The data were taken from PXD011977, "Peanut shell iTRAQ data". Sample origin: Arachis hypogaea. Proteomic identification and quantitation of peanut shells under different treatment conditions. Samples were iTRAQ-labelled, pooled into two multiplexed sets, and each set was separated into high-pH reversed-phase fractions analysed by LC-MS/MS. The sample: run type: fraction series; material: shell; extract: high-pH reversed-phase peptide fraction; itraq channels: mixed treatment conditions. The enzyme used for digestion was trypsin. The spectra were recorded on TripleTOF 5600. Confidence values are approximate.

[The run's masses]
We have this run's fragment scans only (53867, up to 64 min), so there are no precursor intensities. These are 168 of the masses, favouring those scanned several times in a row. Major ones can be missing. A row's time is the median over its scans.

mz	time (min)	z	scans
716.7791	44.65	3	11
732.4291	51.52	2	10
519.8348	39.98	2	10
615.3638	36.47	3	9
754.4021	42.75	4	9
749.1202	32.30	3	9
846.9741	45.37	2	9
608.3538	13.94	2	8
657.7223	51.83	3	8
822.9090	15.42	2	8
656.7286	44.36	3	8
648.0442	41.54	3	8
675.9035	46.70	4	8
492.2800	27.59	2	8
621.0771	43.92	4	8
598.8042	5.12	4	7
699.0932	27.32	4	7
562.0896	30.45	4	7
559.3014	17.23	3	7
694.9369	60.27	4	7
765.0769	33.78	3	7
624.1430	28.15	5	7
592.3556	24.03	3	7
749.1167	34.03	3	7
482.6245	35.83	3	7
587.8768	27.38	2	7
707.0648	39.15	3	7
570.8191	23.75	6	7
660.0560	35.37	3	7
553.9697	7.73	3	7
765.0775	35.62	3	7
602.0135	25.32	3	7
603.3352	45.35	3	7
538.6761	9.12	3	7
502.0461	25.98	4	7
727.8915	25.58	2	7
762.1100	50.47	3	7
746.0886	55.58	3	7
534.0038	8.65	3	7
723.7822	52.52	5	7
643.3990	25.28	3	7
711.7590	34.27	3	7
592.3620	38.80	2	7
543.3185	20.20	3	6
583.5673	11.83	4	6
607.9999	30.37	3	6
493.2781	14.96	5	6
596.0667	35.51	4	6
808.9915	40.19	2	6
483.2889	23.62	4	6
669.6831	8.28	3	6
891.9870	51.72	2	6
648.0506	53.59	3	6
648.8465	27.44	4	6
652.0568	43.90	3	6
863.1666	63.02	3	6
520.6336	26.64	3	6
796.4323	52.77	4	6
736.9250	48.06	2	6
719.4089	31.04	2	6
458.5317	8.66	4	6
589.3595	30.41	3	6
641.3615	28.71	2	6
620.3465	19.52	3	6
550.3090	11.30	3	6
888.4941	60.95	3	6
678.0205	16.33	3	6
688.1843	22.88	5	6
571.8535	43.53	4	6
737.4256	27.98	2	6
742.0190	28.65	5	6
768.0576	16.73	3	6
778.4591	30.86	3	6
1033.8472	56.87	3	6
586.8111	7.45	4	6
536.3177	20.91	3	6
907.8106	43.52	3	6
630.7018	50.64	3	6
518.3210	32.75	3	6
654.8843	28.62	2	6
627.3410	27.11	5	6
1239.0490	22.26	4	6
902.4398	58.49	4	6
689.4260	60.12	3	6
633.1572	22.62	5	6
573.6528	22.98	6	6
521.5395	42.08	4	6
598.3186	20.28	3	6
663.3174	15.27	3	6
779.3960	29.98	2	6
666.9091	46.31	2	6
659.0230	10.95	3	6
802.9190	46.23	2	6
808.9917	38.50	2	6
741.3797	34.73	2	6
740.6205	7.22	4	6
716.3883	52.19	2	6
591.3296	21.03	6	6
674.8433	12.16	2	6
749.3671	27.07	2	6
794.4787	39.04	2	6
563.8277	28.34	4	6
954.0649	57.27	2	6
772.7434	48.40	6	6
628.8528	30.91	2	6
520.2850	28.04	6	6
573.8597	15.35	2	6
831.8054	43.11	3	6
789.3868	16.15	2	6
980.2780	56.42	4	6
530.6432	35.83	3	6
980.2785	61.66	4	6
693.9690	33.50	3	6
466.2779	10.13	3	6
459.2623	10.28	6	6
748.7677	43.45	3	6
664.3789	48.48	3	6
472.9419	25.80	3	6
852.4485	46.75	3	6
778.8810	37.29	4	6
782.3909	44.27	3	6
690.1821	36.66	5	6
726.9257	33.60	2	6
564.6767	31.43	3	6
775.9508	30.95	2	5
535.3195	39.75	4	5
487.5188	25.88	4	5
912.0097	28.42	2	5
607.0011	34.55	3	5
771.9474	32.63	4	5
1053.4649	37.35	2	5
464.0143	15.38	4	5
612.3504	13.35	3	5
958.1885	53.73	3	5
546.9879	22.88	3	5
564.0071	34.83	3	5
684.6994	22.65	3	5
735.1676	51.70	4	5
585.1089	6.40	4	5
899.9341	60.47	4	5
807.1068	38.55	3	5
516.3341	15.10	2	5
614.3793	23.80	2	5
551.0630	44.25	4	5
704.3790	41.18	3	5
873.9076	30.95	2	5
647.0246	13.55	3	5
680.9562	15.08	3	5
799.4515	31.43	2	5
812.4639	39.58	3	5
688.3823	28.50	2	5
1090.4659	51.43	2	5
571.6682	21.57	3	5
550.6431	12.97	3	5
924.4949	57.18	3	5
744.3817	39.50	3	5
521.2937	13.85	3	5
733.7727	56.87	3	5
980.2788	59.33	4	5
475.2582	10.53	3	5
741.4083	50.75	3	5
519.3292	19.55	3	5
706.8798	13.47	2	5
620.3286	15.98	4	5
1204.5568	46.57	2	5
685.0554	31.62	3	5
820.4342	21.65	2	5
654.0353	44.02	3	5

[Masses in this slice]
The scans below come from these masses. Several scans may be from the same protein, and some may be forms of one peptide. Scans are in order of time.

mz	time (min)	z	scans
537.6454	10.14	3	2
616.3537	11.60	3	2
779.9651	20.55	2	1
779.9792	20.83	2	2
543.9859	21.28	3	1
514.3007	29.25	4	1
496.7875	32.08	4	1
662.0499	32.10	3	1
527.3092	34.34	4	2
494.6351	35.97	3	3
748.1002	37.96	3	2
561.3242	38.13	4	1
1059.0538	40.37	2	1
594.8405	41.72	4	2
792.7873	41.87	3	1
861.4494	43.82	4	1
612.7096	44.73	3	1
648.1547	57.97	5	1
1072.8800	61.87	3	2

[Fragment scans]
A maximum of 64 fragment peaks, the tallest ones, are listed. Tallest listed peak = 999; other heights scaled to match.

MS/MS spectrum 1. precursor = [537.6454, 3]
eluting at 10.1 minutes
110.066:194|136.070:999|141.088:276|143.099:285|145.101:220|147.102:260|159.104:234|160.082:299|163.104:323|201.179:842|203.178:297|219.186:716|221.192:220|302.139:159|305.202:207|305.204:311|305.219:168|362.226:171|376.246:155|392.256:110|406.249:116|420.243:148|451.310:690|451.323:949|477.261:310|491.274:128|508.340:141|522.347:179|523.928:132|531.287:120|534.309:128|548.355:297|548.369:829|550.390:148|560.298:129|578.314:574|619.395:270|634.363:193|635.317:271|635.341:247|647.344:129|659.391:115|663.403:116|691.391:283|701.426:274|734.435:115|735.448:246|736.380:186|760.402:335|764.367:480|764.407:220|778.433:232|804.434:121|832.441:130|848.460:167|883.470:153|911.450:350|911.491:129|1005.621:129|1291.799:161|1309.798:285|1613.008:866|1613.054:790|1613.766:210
Hits:
* [iTRAQ8plex]-GDTISVDAPK[iTRAQ8plex] (0.98)
Protein: RRM domain-containing protein (Ahy_B05g074493, A0A444YZ31)
Fragment annotation:
| m/z | ion |
|---|---|
| 451.323 | y1 |
| 477.261 | b2 |
| 548.369 | y2 |
| 560.298 | b3-H2O |
| 578.314 | b3 |
| 663.403 | a4 |
| 691.391 | b4 |
| 734.435 | y4 |
| 760.402 | b5-H2O |
| 778.433 | b5 |

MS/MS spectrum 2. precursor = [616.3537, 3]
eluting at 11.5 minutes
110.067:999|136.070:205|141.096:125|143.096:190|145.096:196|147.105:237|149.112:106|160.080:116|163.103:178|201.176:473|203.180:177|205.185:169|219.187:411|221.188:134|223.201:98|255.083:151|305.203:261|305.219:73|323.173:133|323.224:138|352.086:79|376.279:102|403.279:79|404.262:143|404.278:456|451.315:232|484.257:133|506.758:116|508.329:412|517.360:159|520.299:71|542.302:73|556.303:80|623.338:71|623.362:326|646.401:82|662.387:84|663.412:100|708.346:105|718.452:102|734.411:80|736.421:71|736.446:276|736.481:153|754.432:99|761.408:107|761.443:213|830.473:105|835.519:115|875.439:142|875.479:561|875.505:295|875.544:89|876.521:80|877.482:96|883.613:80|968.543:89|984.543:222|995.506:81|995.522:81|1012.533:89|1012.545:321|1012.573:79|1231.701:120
Hits:
* [iTRAQ8plex]-VIEDNHVIN[Deamidated]GK[iTRAQ8plex] (0.99)
Protein: RRM domain-containing protein (Ahy_B05g074493, A0A444YZ31)
Fragment annotation:
| m/z | ion |
|---|---|
| 376.279 | a1 |
| 404.278 | b1 |
| 451.315 | y1 |
| 508.329 | y2 |
| 517.360 | b2 |
| 556.303 | b7 2+ |
| 623.362 | y3 |
| 646.401 | b3 |
| 736.446 | y4 |
| 761.443 | b4 |
| 835.519 | y5 |
| 875.479 | b5 |
| 995.506 | b6-NH3 |
| 1012.533 | b6 |

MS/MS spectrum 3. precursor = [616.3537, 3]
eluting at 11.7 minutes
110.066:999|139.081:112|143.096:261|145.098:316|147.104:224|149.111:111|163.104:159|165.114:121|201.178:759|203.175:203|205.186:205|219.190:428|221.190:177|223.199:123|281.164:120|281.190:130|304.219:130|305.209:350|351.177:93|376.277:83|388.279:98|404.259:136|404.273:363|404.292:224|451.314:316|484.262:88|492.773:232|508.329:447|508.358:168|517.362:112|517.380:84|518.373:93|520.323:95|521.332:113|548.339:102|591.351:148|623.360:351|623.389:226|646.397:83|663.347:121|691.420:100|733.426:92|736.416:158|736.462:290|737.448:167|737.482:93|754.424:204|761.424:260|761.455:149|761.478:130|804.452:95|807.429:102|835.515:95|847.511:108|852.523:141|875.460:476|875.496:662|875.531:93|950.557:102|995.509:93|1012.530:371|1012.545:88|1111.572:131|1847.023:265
Same precursor as scan 2 and at about the same time. Recurring here: scan 2's b3, b5, b6, y1, y2, y3, y4 and y5.
Hits:
* [iTRAQ8plex]-VIEDNHVIN[Deamidated]GK[iTRAQ8plex] (0.99)
Protein: RRM domain-containing protein (Ahy_B05g074493, A0A444YZ31)
Fragment annotation:
| m/z | ion |
|---|---|
| 305.209 | whole tag |
| 376.277 | a1 |
| 404.273 | b1 |
| 451.314 | y1 |
| 508.329 | y2 |
| 517.362 | b2 |
| 623.360 | y3 |
| 646.397 | b3 |
| 736.462 | y4 |
| 761.424 | b4 |
| 835.515 | y5 |
| 875.460 | b5 |
| 995.509 | b6-NH3 |
| 1012.530 | b6 |
| 1111.572 | b7 |
| 1847.023 | parent |

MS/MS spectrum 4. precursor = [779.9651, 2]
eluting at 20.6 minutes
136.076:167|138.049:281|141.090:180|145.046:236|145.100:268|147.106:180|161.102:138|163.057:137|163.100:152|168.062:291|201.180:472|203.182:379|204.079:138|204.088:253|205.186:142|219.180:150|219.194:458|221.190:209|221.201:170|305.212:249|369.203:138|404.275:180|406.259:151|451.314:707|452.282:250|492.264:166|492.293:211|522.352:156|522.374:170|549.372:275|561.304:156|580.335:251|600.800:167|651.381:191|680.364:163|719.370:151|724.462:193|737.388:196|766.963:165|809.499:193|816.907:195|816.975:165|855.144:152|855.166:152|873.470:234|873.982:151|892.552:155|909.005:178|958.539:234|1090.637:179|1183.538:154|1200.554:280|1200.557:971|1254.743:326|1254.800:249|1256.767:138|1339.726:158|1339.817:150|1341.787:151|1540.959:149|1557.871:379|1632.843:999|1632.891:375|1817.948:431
Hits:
* [iTRAQ8plex]-FQAVGLSTK[iTRAQ8plex] (0.90)
Protein: Peroxidase (Ahy_B07g087267, A0A444YBL7)
Fragment annotation:
| m/z | ion |
|---|---|
| 305.212 | whole tag |
| 451.314 | y1 |
| 452.282 | b1 |
| 580.335 | b2 |
| 651.381 | b3 |
| 809.499 | y5 |
| 1090.637 | b8-H2O |

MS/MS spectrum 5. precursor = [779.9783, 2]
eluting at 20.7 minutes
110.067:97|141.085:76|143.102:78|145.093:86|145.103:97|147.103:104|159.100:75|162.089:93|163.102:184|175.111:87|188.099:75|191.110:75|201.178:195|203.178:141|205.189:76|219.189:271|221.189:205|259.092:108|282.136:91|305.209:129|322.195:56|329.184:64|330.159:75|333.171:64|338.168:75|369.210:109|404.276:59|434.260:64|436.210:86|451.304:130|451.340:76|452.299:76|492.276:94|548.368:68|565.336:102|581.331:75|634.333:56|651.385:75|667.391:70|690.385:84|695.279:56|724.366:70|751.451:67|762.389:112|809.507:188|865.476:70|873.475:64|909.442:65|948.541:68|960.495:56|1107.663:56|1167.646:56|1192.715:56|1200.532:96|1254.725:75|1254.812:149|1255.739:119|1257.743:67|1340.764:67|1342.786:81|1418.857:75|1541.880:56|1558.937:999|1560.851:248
Hits:
* [iTRAQ8plex]-FQAVGLSTK[iTRAQ8plex] (0.90)
Protein: Peroxidase (Ahy_B07g087267, A0A444YBL7)
Fragment annotation:
| m/z | ion |
|---|---|
| 651.385 | b3 |
| 809.507 | y5 |
| 1107.663 | y8 |
| 1558.937 | parent |

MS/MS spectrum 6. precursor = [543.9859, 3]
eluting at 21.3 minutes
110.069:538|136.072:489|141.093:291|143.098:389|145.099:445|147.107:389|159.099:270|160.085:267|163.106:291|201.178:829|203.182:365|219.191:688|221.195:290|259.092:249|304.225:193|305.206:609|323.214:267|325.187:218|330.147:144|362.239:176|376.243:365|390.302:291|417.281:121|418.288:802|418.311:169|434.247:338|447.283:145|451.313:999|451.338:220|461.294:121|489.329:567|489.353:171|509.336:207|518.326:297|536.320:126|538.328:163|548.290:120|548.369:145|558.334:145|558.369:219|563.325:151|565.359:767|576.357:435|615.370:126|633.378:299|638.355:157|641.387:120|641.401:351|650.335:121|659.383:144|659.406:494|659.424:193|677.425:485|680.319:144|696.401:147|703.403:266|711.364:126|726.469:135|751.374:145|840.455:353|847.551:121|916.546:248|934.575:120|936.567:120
Hits:
* [iTRAQ8plex]-IASTLGSMNK[iTRAQ8plex] (0.90)
Protein: GDSL esterase/lipase (Ahy_A10g051274, A0A445BCB9)
Fragment annotation:
| m/z | ion |
|---|---|
| 390.302 | a1 |
| 451.313 | y1 |
| 489.329 | b2 |
| 548.369 | a3 |
| 565.359 | y2 |
| 576.357 | b3 |
| 659.406 | b4-H2O |
| 677.425 | b4 |
| 696.401 | y3 |
| 840.455 | y5 |
| 916.546 | b7-H2O |

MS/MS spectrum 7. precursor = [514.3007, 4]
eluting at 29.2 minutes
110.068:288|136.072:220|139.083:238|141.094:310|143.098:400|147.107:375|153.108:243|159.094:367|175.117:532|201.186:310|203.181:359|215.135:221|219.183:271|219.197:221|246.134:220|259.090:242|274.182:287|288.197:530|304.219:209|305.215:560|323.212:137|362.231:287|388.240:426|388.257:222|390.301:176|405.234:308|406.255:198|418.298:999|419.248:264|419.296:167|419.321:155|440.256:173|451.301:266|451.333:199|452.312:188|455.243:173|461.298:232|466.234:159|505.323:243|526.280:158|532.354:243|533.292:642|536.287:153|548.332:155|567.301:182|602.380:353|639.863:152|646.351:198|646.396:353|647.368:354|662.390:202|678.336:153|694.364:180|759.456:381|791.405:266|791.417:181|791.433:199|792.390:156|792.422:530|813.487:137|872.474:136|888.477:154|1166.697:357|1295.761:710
Hits:
* [iTRAQ8plex]-TVNK[iTRAQ8plex]DELLQMVR (0.99)
Protein: ISWI chromatin-remodeling complex ATPase (Ahy_A07g030967, A0A445C2G8)
Fragment annotation:
| m/z | ion |
|---|---|
| 175.117 | y1 |
| 274.182 | y2 |
| 405.234 | y3 |
| 406.255 | b1 |
| 505.323 | b2 |
| 533.292 | y4 |
| 639.863 | b6-NH3 2+ |
| 759.456 | y6 |
| 791.417 | internal NK[iTRAQ8plex]DE |
| 1166.697 | b5 |
| 1295.761 | b6 |

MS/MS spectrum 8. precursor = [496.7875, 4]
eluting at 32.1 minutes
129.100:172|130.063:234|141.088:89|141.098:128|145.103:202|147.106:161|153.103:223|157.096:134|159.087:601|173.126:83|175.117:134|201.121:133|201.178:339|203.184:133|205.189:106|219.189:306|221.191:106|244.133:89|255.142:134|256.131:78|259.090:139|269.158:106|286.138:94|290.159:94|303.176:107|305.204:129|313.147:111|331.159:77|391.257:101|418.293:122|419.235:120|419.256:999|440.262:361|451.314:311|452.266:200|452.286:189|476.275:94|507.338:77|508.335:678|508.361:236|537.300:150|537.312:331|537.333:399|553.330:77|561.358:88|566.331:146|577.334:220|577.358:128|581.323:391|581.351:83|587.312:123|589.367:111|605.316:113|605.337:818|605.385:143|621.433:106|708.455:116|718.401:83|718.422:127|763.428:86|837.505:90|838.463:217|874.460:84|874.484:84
Hits:
* [iTRAQ8plex]-NWISSVGVESIGK[iTRAQ8plex] (0.99)
Protein: Ribulose bisphosphate carboxylase/oxygenase activase, chloroplastic (Ahy_B02g060813, A0A445AJL0)
Fragment annotation:
| m/z | ion |
|---|---|
| 331.159 | internal SSVG |
| 391.257 | a1 |
| 419.256 | b1 |
| 451.314 | y1 |
| 508.335 | y2 |
| 577.334 | a2 |
| 581.351 | y9-H2O 2+ |
| 605.337 | b2 |
| 621.433 | y3 |
| 708.455 | y4 |
| 718.422 | b3 |
| 837.505 | y5 |
| 874.484 | b5-H2O |

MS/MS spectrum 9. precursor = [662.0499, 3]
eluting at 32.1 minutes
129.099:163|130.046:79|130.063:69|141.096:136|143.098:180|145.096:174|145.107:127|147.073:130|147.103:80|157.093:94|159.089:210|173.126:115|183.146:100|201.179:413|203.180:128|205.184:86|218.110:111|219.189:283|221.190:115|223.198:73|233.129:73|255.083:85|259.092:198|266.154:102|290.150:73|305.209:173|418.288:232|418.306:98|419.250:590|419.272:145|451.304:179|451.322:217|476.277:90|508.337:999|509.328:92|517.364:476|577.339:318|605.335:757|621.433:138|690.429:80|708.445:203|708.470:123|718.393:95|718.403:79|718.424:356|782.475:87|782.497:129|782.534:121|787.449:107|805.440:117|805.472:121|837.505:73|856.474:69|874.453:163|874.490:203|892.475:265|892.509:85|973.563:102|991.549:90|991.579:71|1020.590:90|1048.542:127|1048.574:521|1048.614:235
Same neutral mass as scan 8, at another charge and at about the same time. Recurring here: that scan's b1, b2, b3, y1, y2, y3, y4 and y5.
Hits:
* [iTRAQ8plex]-NWISSVGVESIGK[iTRAQ8plex] (0.99)
Protein: Ribulose bisphosphate carboxylase/oxygenase activase, chloroplastic (Ahy_B02g060813, A0A445AJL0)
Fragment annotation:
| m/z | ion |
|---|---|
| 419.250 | b1 |
| 451.322 | y1 |
| 508.337 | y2 |
| 577.339 | a2 |
| 605.335 | b2 |
| 621.433 | y3 |
| 690.429 | a3 |
| 708.445 | y4 |
| 718.424 | b3 |
| 787.449 | b4-H2O |
| 805.440 | b4 |
| 837.505 | y5 |
| 892.475 | b5 |
| 991.549 | b6 |
| 1048.574 | b7 |

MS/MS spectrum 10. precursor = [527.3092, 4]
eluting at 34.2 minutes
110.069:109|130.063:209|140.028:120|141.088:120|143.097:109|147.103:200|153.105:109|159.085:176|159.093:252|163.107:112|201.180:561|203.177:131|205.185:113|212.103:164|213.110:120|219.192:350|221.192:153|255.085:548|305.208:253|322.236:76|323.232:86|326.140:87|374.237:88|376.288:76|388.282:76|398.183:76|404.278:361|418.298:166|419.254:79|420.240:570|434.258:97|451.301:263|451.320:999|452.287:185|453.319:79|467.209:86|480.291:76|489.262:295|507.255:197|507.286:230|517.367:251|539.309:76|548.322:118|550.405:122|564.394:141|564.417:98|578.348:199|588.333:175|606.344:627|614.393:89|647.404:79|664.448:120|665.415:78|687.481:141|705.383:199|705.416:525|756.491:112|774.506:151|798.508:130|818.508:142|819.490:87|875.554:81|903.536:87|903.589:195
Hits:
* [iTRAQ8plex]-DSVVLLGGPNWNVK[iTRAQ8plex] (0.90)
Protein: Peroxidase (Ahy_B07g087267, A0A444YBL7)
Fragment annotation:
| m/z | ion |
|---|---|
| 159.093 | Imm-W |
| 212.103 | internal GGP |
| 398.183 | internal PNW |
| 420.240 | b1 |
| 451.320 | y1 |
| 489.262 | b2-H2O |
| 578.348 | a3 |
| 588.333 | y8 2+ |
| 606.344 | b3 |
| 647.404 | y3-NH3 |
| 664.448 | y3 |
| 705.416 | b4 |
| 818.508 | b5 |

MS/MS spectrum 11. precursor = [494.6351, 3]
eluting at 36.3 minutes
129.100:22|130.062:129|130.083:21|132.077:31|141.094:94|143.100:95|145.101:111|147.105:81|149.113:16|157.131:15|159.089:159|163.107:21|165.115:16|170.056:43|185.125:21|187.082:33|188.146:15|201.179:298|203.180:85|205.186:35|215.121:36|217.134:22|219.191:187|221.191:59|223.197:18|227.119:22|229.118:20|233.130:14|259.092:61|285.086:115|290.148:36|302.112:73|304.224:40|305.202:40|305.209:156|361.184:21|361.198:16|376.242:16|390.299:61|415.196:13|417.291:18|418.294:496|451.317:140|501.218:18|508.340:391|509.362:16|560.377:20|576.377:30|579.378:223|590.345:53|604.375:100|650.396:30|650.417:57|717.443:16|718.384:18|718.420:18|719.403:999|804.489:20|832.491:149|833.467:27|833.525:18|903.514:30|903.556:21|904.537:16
Hits:
* [iTRAQ8plex]-LWDLAAGK[iTRAQ8plex] (0.99)
Protein: Uncharacterized protein (Ahy_B05g075272, A0A444Z0X7)
Fragment annotation:
| m/z | ion |
|---|---|
| 159.089 | Imm-W |
| 229.118 | internal DL |
| 302.112 | internal WD |
| 390.299 | a1 |
| 415.196 | internal WDL |
| 418.294 | b1 |
| 451.317 | y1 |
| 508.340 | y2 |
| 576.377 | a2 |
| 579.378 | y3 |
| 604.375 | b2 |
| 650.417 | y4 |
| 719.403 | b3 |
| 804.489 | a4 |
| 832.491 | b4 |
| 903.514 | b5 |

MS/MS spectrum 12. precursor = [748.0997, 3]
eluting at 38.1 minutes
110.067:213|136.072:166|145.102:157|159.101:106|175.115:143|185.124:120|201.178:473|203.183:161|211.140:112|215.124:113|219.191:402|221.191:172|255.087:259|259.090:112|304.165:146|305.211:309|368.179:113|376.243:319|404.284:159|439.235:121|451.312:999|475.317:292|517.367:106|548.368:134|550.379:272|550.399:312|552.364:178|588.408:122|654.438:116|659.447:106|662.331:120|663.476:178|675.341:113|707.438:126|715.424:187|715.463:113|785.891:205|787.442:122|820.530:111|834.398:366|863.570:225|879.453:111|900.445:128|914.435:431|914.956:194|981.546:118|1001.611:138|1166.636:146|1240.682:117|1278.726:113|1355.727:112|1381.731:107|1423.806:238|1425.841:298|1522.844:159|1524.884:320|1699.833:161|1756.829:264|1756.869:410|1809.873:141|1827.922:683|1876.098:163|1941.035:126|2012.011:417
Hits:
* [iTRAQ8plex]-AVIALDGGLFEHYTK[iTRAQ8plex] (0.99)
Protein: Phosphotransferase (Ahy_A03g014503, A0A445DXW4)
Fragment annotation:
| m/z | ion |
|---|---|
| 305.211 | whole tag |
| 376.243 | b1 |
| 451.312 | y1 |
| 475.317 | b2 |
| 552.364 | y2 |
| 588.408 | b3 |
| 659.447 | b4 |
| 715.424 | y3 |
| 981.546 | y5 |
| 1001.611 | b8 |
| 1355.727 | y9 |

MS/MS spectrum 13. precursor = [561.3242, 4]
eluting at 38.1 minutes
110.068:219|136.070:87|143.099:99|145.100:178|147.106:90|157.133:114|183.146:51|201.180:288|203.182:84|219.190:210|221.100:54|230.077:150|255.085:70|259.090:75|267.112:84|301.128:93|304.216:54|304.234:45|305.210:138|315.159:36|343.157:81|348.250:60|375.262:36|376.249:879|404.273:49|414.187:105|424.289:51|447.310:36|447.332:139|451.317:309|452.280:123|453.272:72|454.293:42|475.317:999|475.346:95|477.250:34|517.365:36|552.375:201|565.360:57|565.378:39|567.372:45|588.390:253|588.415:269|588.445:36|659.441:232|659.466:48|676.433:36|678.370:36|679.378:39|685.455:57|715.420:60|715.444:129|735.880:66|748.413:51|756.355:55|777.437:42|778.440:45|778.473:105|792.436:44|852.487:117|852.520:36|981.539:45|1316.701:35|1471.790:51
The same neutral mass as scan 12, in a different charge state and at about the same time. Recurring here: scan 12's b1, b2, b4, y1, y2, y3 and y5.
Hits:
* [iTRAQ8plex]-AVIALDGGLFEHYTK[iTRAQ8plex] (0.99)
Protein: Phosphotransferase (Ahy_A03g014503, A0A445DXW4)
Fragment annotation:
| m/z | ion |
|---|---|
| 110.068 | Imm-H |
| 230.077 | internal DGG |
| 301.128 | internal HY |
| 305.210 | whole tag |
| 348.250 | a1 |
| 376.249 | b1 |
| 447.332 | a2 |
| 451.317 | y1 |
| 475.317 | b2 |
| 552.375 | y2 |
| 659.441 | b4 |
| 678.370 | y9 2+ |
| 715.420 | y3 |
| 735.880 | y10 2+ |
| 792.436 | y11 2+ |
| 852.487 | y4 |
| 981.539 | y5 |

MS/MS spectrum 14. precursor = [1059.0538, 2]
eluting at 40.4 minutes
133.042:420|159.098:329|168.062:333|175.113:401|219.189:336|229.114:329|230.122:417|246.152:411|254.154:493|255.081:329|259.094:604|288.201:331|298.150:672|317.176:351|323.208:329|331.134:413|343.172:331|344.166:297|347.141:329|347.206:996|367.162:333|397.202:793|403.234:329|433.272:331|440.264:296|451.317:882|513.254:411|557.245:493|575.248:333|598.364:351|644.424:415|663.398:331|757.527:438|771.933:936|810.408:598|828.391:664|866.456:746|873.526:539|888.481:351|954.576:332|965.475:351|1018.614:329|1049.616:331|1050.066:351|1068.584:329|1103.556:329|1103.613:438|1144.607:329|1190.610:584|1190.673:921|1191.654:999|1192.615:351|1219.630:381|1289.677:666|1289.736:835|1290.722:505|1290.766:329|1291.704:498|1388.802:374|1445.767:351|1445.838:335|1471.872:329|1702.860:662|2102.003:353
Hits:
* VESVC[Carbamidomethyl]PGVVSC[Carbamidomethyl]ADILAITAR (0.80)
* something unlisted (0.20)
Protein: Peroxidase (Ahy_B07g087267, A0A444YBL7), if the peptide is right
Fragment annotation:
| m/z | ion |
|---|---|
| 133.042 | Imm-C(cam) |
| 229.114 | b2 |
| 246.152 | y2 |
| 347.206 | y3 |
| 397.202 | b4-H2O |
| 557.245 | b5-H2O |
| 575.248 | b5 |
| 771.933 | y15 2+ |
| 828.391 | b8 |
| 1190.610 | y11 |
| 1289.677 | y12 |
| 1445.767 | y14 |
| 1702.860 | y16 |

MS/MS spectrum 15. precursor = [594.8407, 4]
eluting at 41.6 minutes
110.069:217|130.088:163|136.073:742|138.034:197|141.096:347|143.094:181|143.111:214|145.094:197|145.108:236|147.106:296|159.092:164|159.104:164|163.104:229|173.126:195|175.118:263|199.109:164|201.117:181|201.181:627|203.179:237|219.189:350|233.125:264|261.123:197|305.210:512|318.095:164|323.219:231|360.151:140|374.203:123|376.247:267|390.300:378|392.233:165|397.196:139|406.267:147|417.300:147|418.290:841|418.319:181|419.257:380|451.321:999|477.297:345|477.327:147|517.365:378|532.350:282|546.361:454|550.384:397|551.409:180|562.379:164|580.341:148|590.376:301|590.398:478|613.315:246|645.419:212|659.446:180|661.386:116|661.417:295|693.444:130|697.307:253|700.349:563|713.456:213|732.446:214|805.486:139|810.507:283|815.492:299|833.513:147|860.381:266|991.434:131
Hits:
* [iTRAQ8plex]-TALAATVGIDSDFPYVK[iTRAQ8plex] (0.99)
Protein: Vesicle-fusing ATPase (Ahy_B03g063224, A0A444ZWR3)
Fragment annotation:
| m/z | ion |
|---|---|
| 136.073 | Imm-Y |
| 318.095 | internal DSD |
| 406.267 | b1 |
| 451.321 | y1 |
| 477.297 | b2 |
| 550.384 | y2 |
| 562.379 | a3 |
| 590.376 | b3 |
| 661.417 | b4 |
| 713.456 | y3 |
| 732.446 | b5 |
| 810.507 | y4 |
| 815.492 | b6-H2O |
| 833.513 | b6 |

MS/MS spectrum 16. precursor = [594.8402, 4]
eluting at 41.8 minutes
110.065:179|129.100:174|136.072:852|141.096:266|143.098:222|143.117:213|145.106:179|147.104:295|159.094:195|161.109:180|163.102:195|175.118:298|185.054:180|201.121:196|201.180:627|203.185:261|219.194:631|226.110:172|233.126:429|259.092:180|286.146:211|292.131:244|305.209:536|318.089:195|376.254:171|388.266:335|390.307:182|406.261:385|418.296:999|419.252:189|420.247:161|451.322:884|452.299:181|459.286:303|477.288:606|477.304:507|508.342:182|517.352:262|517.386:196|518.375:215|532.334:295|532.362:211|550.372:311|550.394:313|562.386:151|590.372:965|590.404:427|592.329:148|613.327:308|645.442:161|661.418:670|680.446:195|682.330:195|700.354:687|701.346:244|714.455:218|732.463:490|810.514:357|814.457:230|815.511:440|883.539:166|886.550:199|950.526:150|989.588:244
The same precursor as scan 15 and at about the same time. Shared peaks include scan 15's b1, b2, b3, b4, b5, y1, y2 and y4.
Hits:
* [iTRAQ8plex]-TALAATVGIDSDFPYVK[iTRAQ8plex] (0.99)
Protein: Vesicle-fusing ATPase (Ahy_B03g063224, A0A444ZWR3)
Fragment annotation:
| m/z | ion |
|---|---|
| 406.261 | b1 |
| 451.322 | y1 |
| 459.286 | b2-H2O |
| 477.304 | b2 |
| 550.394 | y2 |
| 562.386 | a3 |
| 590.372 | b3 |
| 661.418 | b4 |
| 714.455 | b5-H2O |
| 732.463 | b5 |
| 810.514 | y4 |
| 815.511 | b6-H2O |
| 950.526 | y15 2+ |
| 989.588 | b8 |

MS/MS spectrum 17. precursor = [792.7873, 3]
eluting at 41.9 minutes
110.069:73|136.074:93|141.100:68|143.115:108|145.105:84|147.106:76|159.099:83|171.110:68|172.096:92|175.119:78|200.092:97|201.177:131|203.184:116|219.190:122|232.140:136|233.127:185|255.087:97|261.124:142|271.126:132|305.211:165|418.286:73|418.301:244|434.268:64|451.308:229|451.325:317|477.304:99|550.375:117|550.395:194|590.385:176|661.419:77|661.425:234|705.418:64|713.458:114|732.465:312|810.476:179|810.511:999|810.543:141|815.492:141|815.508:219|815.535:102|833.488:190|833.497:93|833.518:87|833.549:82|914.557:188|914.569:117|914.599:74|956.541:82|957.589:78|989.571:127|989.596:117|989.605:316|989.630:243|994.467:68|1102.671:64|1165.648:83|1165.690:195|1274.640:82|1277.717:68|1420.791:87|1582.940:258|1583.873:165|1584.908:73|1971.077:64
Same neutral mass as scan 15, in a different charge state and at about the same time. The peaks in common include that scan's b2, b3, b4, b6, y1, y2, y3 and y4.
Hits:
* [iTRAQ8plex]-TALAATVGIDSDFPYVK[iTRAQ8plex] (0.99)
Protein: Vesicle-fusing ATPase (Ahy_B03g063224, A0A444ZWR3)
Fragment annotation:
| m/z | ion |
|---|---|
| 136.074 | Imm-Y |
| 451.325 | y1 |
| 477.304 | b2 |
| 550.395 | y2 |
| 590.385 | b3 |
| 661.419 | b4 |
| 713.458 | y3 |
| 732.465 | b5 |
| 810.511 | y4 |
| 815.492 | b6-H2O |
| 833.497 | b6 |
| 914.557 | b7-H2O |
| 957.589 | y5 |
| 989.596 | b8 |
| 1102.671 | b9 |
| 1274.640 | y8 |
| 1971.077 | y16 |

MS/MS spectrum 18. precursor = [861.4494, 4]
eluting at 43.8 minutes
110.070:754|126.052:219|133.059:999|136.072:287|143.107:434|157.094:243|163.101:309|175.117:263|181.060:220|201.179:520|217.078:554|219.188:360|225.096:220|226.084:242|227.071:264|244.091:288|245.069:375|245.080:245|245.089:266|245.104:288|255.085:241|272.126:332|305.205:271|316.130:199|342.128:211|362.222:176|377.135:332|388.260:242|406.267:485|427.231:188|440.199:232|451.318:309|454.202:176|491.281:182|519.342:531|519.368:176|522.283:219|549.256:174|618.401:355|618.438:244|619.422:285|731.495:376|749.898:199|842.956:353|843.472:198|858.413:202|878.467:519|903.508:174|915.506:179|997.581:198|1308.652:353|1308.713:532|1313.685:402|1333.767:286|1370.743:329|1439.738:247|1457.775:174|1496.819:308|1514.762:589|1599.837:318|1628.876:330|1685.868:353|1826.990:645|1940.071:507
Hits:
* [iTRAQ8plex]-TIVIEHSNDGSGIGAALLAASHSQYLGVDEN (0.99)
Protein: Phosphotransferase (Ahy_A03g014503, A0A445DXW4)
Fragment annotation:
| m/z | ion |
|---|---|
| 110.070 | Imm-H |
| 133.059 | y1 |
| 244.091 | y2-H2O |
| 245.080 | y2-NH3 |
| 272.126 | internal GVD |
| 377.135 | y3 |
| 406.267 | b1 |
| 519.342 | b2 |
| 618.401 | b3 |
| 731.495 | b4 |
| 842.956 | b14 2+ |
| 878.467 | b15 2+ |
| 997.581 | b6 |
| 1308.713 | b24-H2O 2+ |
| 1313.685 | b9 |
| 1370.743 | b10 |
| 1439.738 | b11-H2O |
| 1457.775 | b11 |
| 1514.762 | b12 |
| 1826.990 | b16 |
| 1940.071 | b17 |

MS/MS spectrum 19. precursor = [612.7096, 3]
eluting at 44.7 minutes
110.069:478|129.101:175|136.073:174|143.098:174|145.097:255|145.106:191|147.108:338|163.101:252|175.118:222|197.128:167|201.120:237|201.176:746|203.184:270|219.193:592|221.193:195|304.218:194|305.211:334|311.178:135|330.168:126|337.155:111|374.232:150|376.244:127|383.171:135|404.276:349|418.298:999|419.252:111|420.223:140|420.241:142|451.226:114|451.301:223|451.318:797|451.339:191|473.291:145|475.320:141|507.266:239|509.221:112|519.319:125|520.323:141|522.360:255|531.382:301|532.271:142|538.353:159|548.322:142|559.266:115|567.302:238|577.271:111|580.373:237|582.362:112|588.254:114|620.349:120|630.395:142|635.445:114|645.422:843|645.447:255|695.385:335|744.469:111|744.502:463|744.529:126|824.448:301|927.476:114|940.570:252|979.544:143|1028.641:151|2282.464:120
Hits:
* [iTRAQ8plex]-IINVLGNLDEK[iTRAQ8plex] (0.99)
Protein: cyclin-dependent kinase (Ahy_B02g057423, A0A445ABS5)
Fragment annotation:
| m/z | ion |
|---|---|
| 305.211 | whole tag |
| 418.298 | b1 |
| 451.318 | y1 |
| 531.382 | b2 |
| 645.422 | b3 |
| 695.385 | y3 |
| 744.502 | b4 |
| 979.544 | y6 |
| 1028.641 | b7 |

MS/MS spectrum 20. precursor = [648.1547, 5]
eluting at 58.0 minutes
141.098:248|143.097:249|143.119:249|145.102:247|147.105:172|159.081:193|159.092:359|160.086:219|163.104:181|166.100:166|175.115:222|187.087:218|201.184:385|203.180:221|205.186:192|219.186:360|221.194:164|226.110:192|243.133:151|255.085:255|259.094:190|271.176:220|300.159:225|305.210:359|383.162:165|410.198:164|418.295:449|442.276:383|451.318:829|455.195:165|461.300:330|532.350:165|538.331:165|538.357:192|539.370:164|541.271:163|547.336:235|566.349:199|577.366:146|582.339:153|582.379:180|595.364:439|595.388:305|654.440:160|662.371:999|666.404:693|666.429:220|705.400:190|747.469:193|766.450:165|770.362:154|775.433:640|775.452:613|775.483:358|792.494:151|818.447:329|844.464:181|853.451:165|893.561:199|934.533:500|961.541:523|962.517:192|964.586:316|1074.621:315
Hits:
* [iTRAQ8plex]-LEDLWLNDNQIDSLEGIAGAVAGSK[iTRAQ8plex] (0.90)
Protein: DYW domain-containing protein (Ahy_A10g049680, A0A445B7P4)
Fragment annotation:
| m/z | ion |
|---|---|
| 159.092 | Imm-W |
| 300.159 | internal LEG |
| 418.295 | b1 |
| 451.318 | y1 |
| 538.357 | y2 |
| 547.336 | b2 |
| 577.366 | y3-H2O |
| 595.364 | y3 |
| 662.371 | b3 |
| 666.404 | y4 |
| 747.469 | y5-H2O |
| 775.452 | b4 |
| 961.541 | b5 |
| 964.586 | y8 |
| 1074.621 | b6 |

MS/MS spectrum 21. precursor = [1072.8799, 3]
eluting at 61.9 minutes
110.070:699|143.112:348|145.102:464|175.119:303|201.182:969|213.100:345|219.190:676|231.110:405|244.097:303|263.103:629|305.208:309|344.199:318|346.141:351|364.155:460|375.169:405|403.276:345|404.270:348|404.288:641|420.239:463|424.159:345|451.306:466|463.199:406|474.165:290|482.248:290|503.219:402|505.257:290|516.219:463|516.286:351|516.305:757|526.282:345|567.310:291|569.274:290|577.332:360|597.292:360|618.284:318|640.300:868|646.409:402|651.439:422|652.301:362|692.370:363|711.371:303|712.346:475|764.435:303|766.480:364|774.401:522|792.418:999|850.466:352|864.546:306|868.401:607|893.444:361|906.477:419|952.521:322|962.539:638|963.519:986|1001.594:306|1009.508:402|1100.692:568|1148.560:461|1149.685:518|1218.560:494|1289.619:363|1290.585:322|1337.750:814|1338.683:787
Hits:
* [iTRAQ8plex]-VLEQLNVFAHEDIDAAAEAMNDMPIR (0.90)
Protein: Vesicle-fusing ATPase (Ahy_B03g063224, A0A444ZWR3)
Fragment annotation:
| m/z | ion |
|---|---|
| 110.070 | Imm-H |
| 175.119 | y1 |
| 404.288 | b1 |
| 516.305 | y4 |
| 646.409 | b3 |
| 850.466 | b12 2+ |
| 1001.594 | b6 |
| 1100.692 | b7 |
| 1218.560 | y11 |
| 1289.619 | y12 |

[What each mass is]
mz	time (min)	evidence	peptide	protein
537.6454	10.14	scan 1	[iTRAQ8plex]-GDTISVDAPK[iTRAQ8plex]	RRM domain-containing protein (A0A444YZ31)
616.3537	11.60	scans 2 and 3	[iTRAQ8plex]-VIEDNHVIN[Deamidated]GK[iTRAQ8plex]	RRM domain-containing protein (A0A444YZ31)
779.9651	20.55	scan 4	[iTRAQ8plex]-FQAVGLSTK[iTRAQ8plex]	Peroxidase (A0A444YBL7)
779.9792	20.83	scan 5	[iTRAQ8plex]-FQAVGLSTK[iTRAQ8plex]	Peroxidase (A0A444YBL7)
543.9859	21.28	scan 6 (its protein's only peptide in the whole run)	[iTRAQ8plex]-IASTLGSMNK[iTRAQ8plex]	GDSL esterase/lipase (A0A445BCB9) (rests on one peptide)
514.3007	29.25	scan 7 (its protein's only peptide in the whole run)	[iTRAQ8plex]-TVNK[iTRAQ8plex]DELLQMVR	ISWI chromatin-remodeling complex ATPase (A0A445C2G8) (rests on one peptide)
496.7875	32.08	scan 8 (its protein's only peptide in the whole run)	[iTRAQ8plex]-NWISSVGVESIGK[iTRAQ8plex]	Ribulose bisphosphate carboxylase/oxygenase activase, chloroplastic (A0A445AJL0) (rests on one peptide)
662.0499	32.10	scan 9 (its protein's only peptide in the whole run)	[iTRAQ8plex]-NWISSVGVESIGK[iTRAQ8plex]	Ribulose bisphosphate carboxylase/oxygenase activase, chloroplastic (A0A445AJL0) (rests on one peptide)
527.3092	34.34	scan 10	[iTRAQ8plex]-DSVVLLGGPNWNVK[iTRAQ8plex]	Peroxidase (A0A444YBL7)
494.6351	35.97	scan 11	[iTRAQ8plex]-LWDLAAGK[iTRAQ8plex]	Uncharacterized protein (A0A444Z0X7)
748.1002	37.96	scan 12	[iTRAQ8plex]-AVIALDGGLFEHYTK[iTRAQ8plex]	Phosphotransferase (A0A445DXW4)
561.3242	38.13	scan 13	[iTRAQ8plex]-AVIALDGGLFEHYTK[iTRAQ8plex]	Phosphotransferase (A0A445DXW4)
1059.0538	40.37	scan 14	VESVC[Carbamidomethyl]PGVVSC[Carbamidomethyl]ADILAITAR (uncertain)	Peroxidase (A0A444YBL7), if the peptide is right
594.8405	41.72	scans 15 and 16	[iTRAQ8plex]-TALAATVGIDSDFPYVK[iTRAQ8plex]	Vesicle-fusing ATPase (A0A444ZWR3)
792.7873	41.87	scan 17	[iTRAQ8plex]-TALAATVGIDSDFPYVK[iTRAQ8plex]	Vesicle-fusing ATPase (A0A444ZWR3)
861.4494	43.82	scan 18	[iTRAQ8plex]-TIVIEHSNDGSGIGAALLAASHSQYLGVDEN	Phosphotransferase (A0A445DXW4)
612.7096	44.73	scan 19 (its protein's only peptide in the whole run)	[iTRAQ8plex]-IINVLGNLDEK[iTRAQ8plex]	cyclin-dependent kinase (A0A445ABS5) (rests on one peptide)
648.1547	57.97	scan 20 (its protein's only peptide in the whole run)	[iTRAQ8plex]-LEDLWLNDNQIDSLEGIAGAVAGSK[iTRAQ8plex]	DYW domain-containing protein (A0A445B7P4) (rests on one peptide)
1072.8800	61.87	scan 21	[iTRAQ8plex]-VLEQLNVFAHEDIDAAAEAMNDMPIR	Vesicle-fusing ATPase (A0A444ZWR3)

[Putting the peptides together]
- Scans 1, 2 and 3: 2 peptides of RRM domain-containing protein (Ahy_B05g074493, A0A444YZ31). These scans cover residues 1619-1628 and 2339-2349 of its 2881 residues.
- Scans 4, 5 and 10: 2 peptides of Peroxidase (Ahy_B07g087267, A0A444YBL7). These scans cover residues 131-144 and 177-185 of its 322 residues. Scan 14 may belong here too.
- Scans 12, 13 and 18: 2 peptides of Phosphotransferase (Ahy_A03g014503, A0A445DXW4). These scans cover residues 482-496 and 516-546 of its 546 residues.
- Scans 15, 16, 17 and 21: 2 peptides of Vesicle-fusing ATPase (Ahy_B03g063224, A0A444ZWR3). These scans cover residues 553-569 and 681-706 of its 748 residues.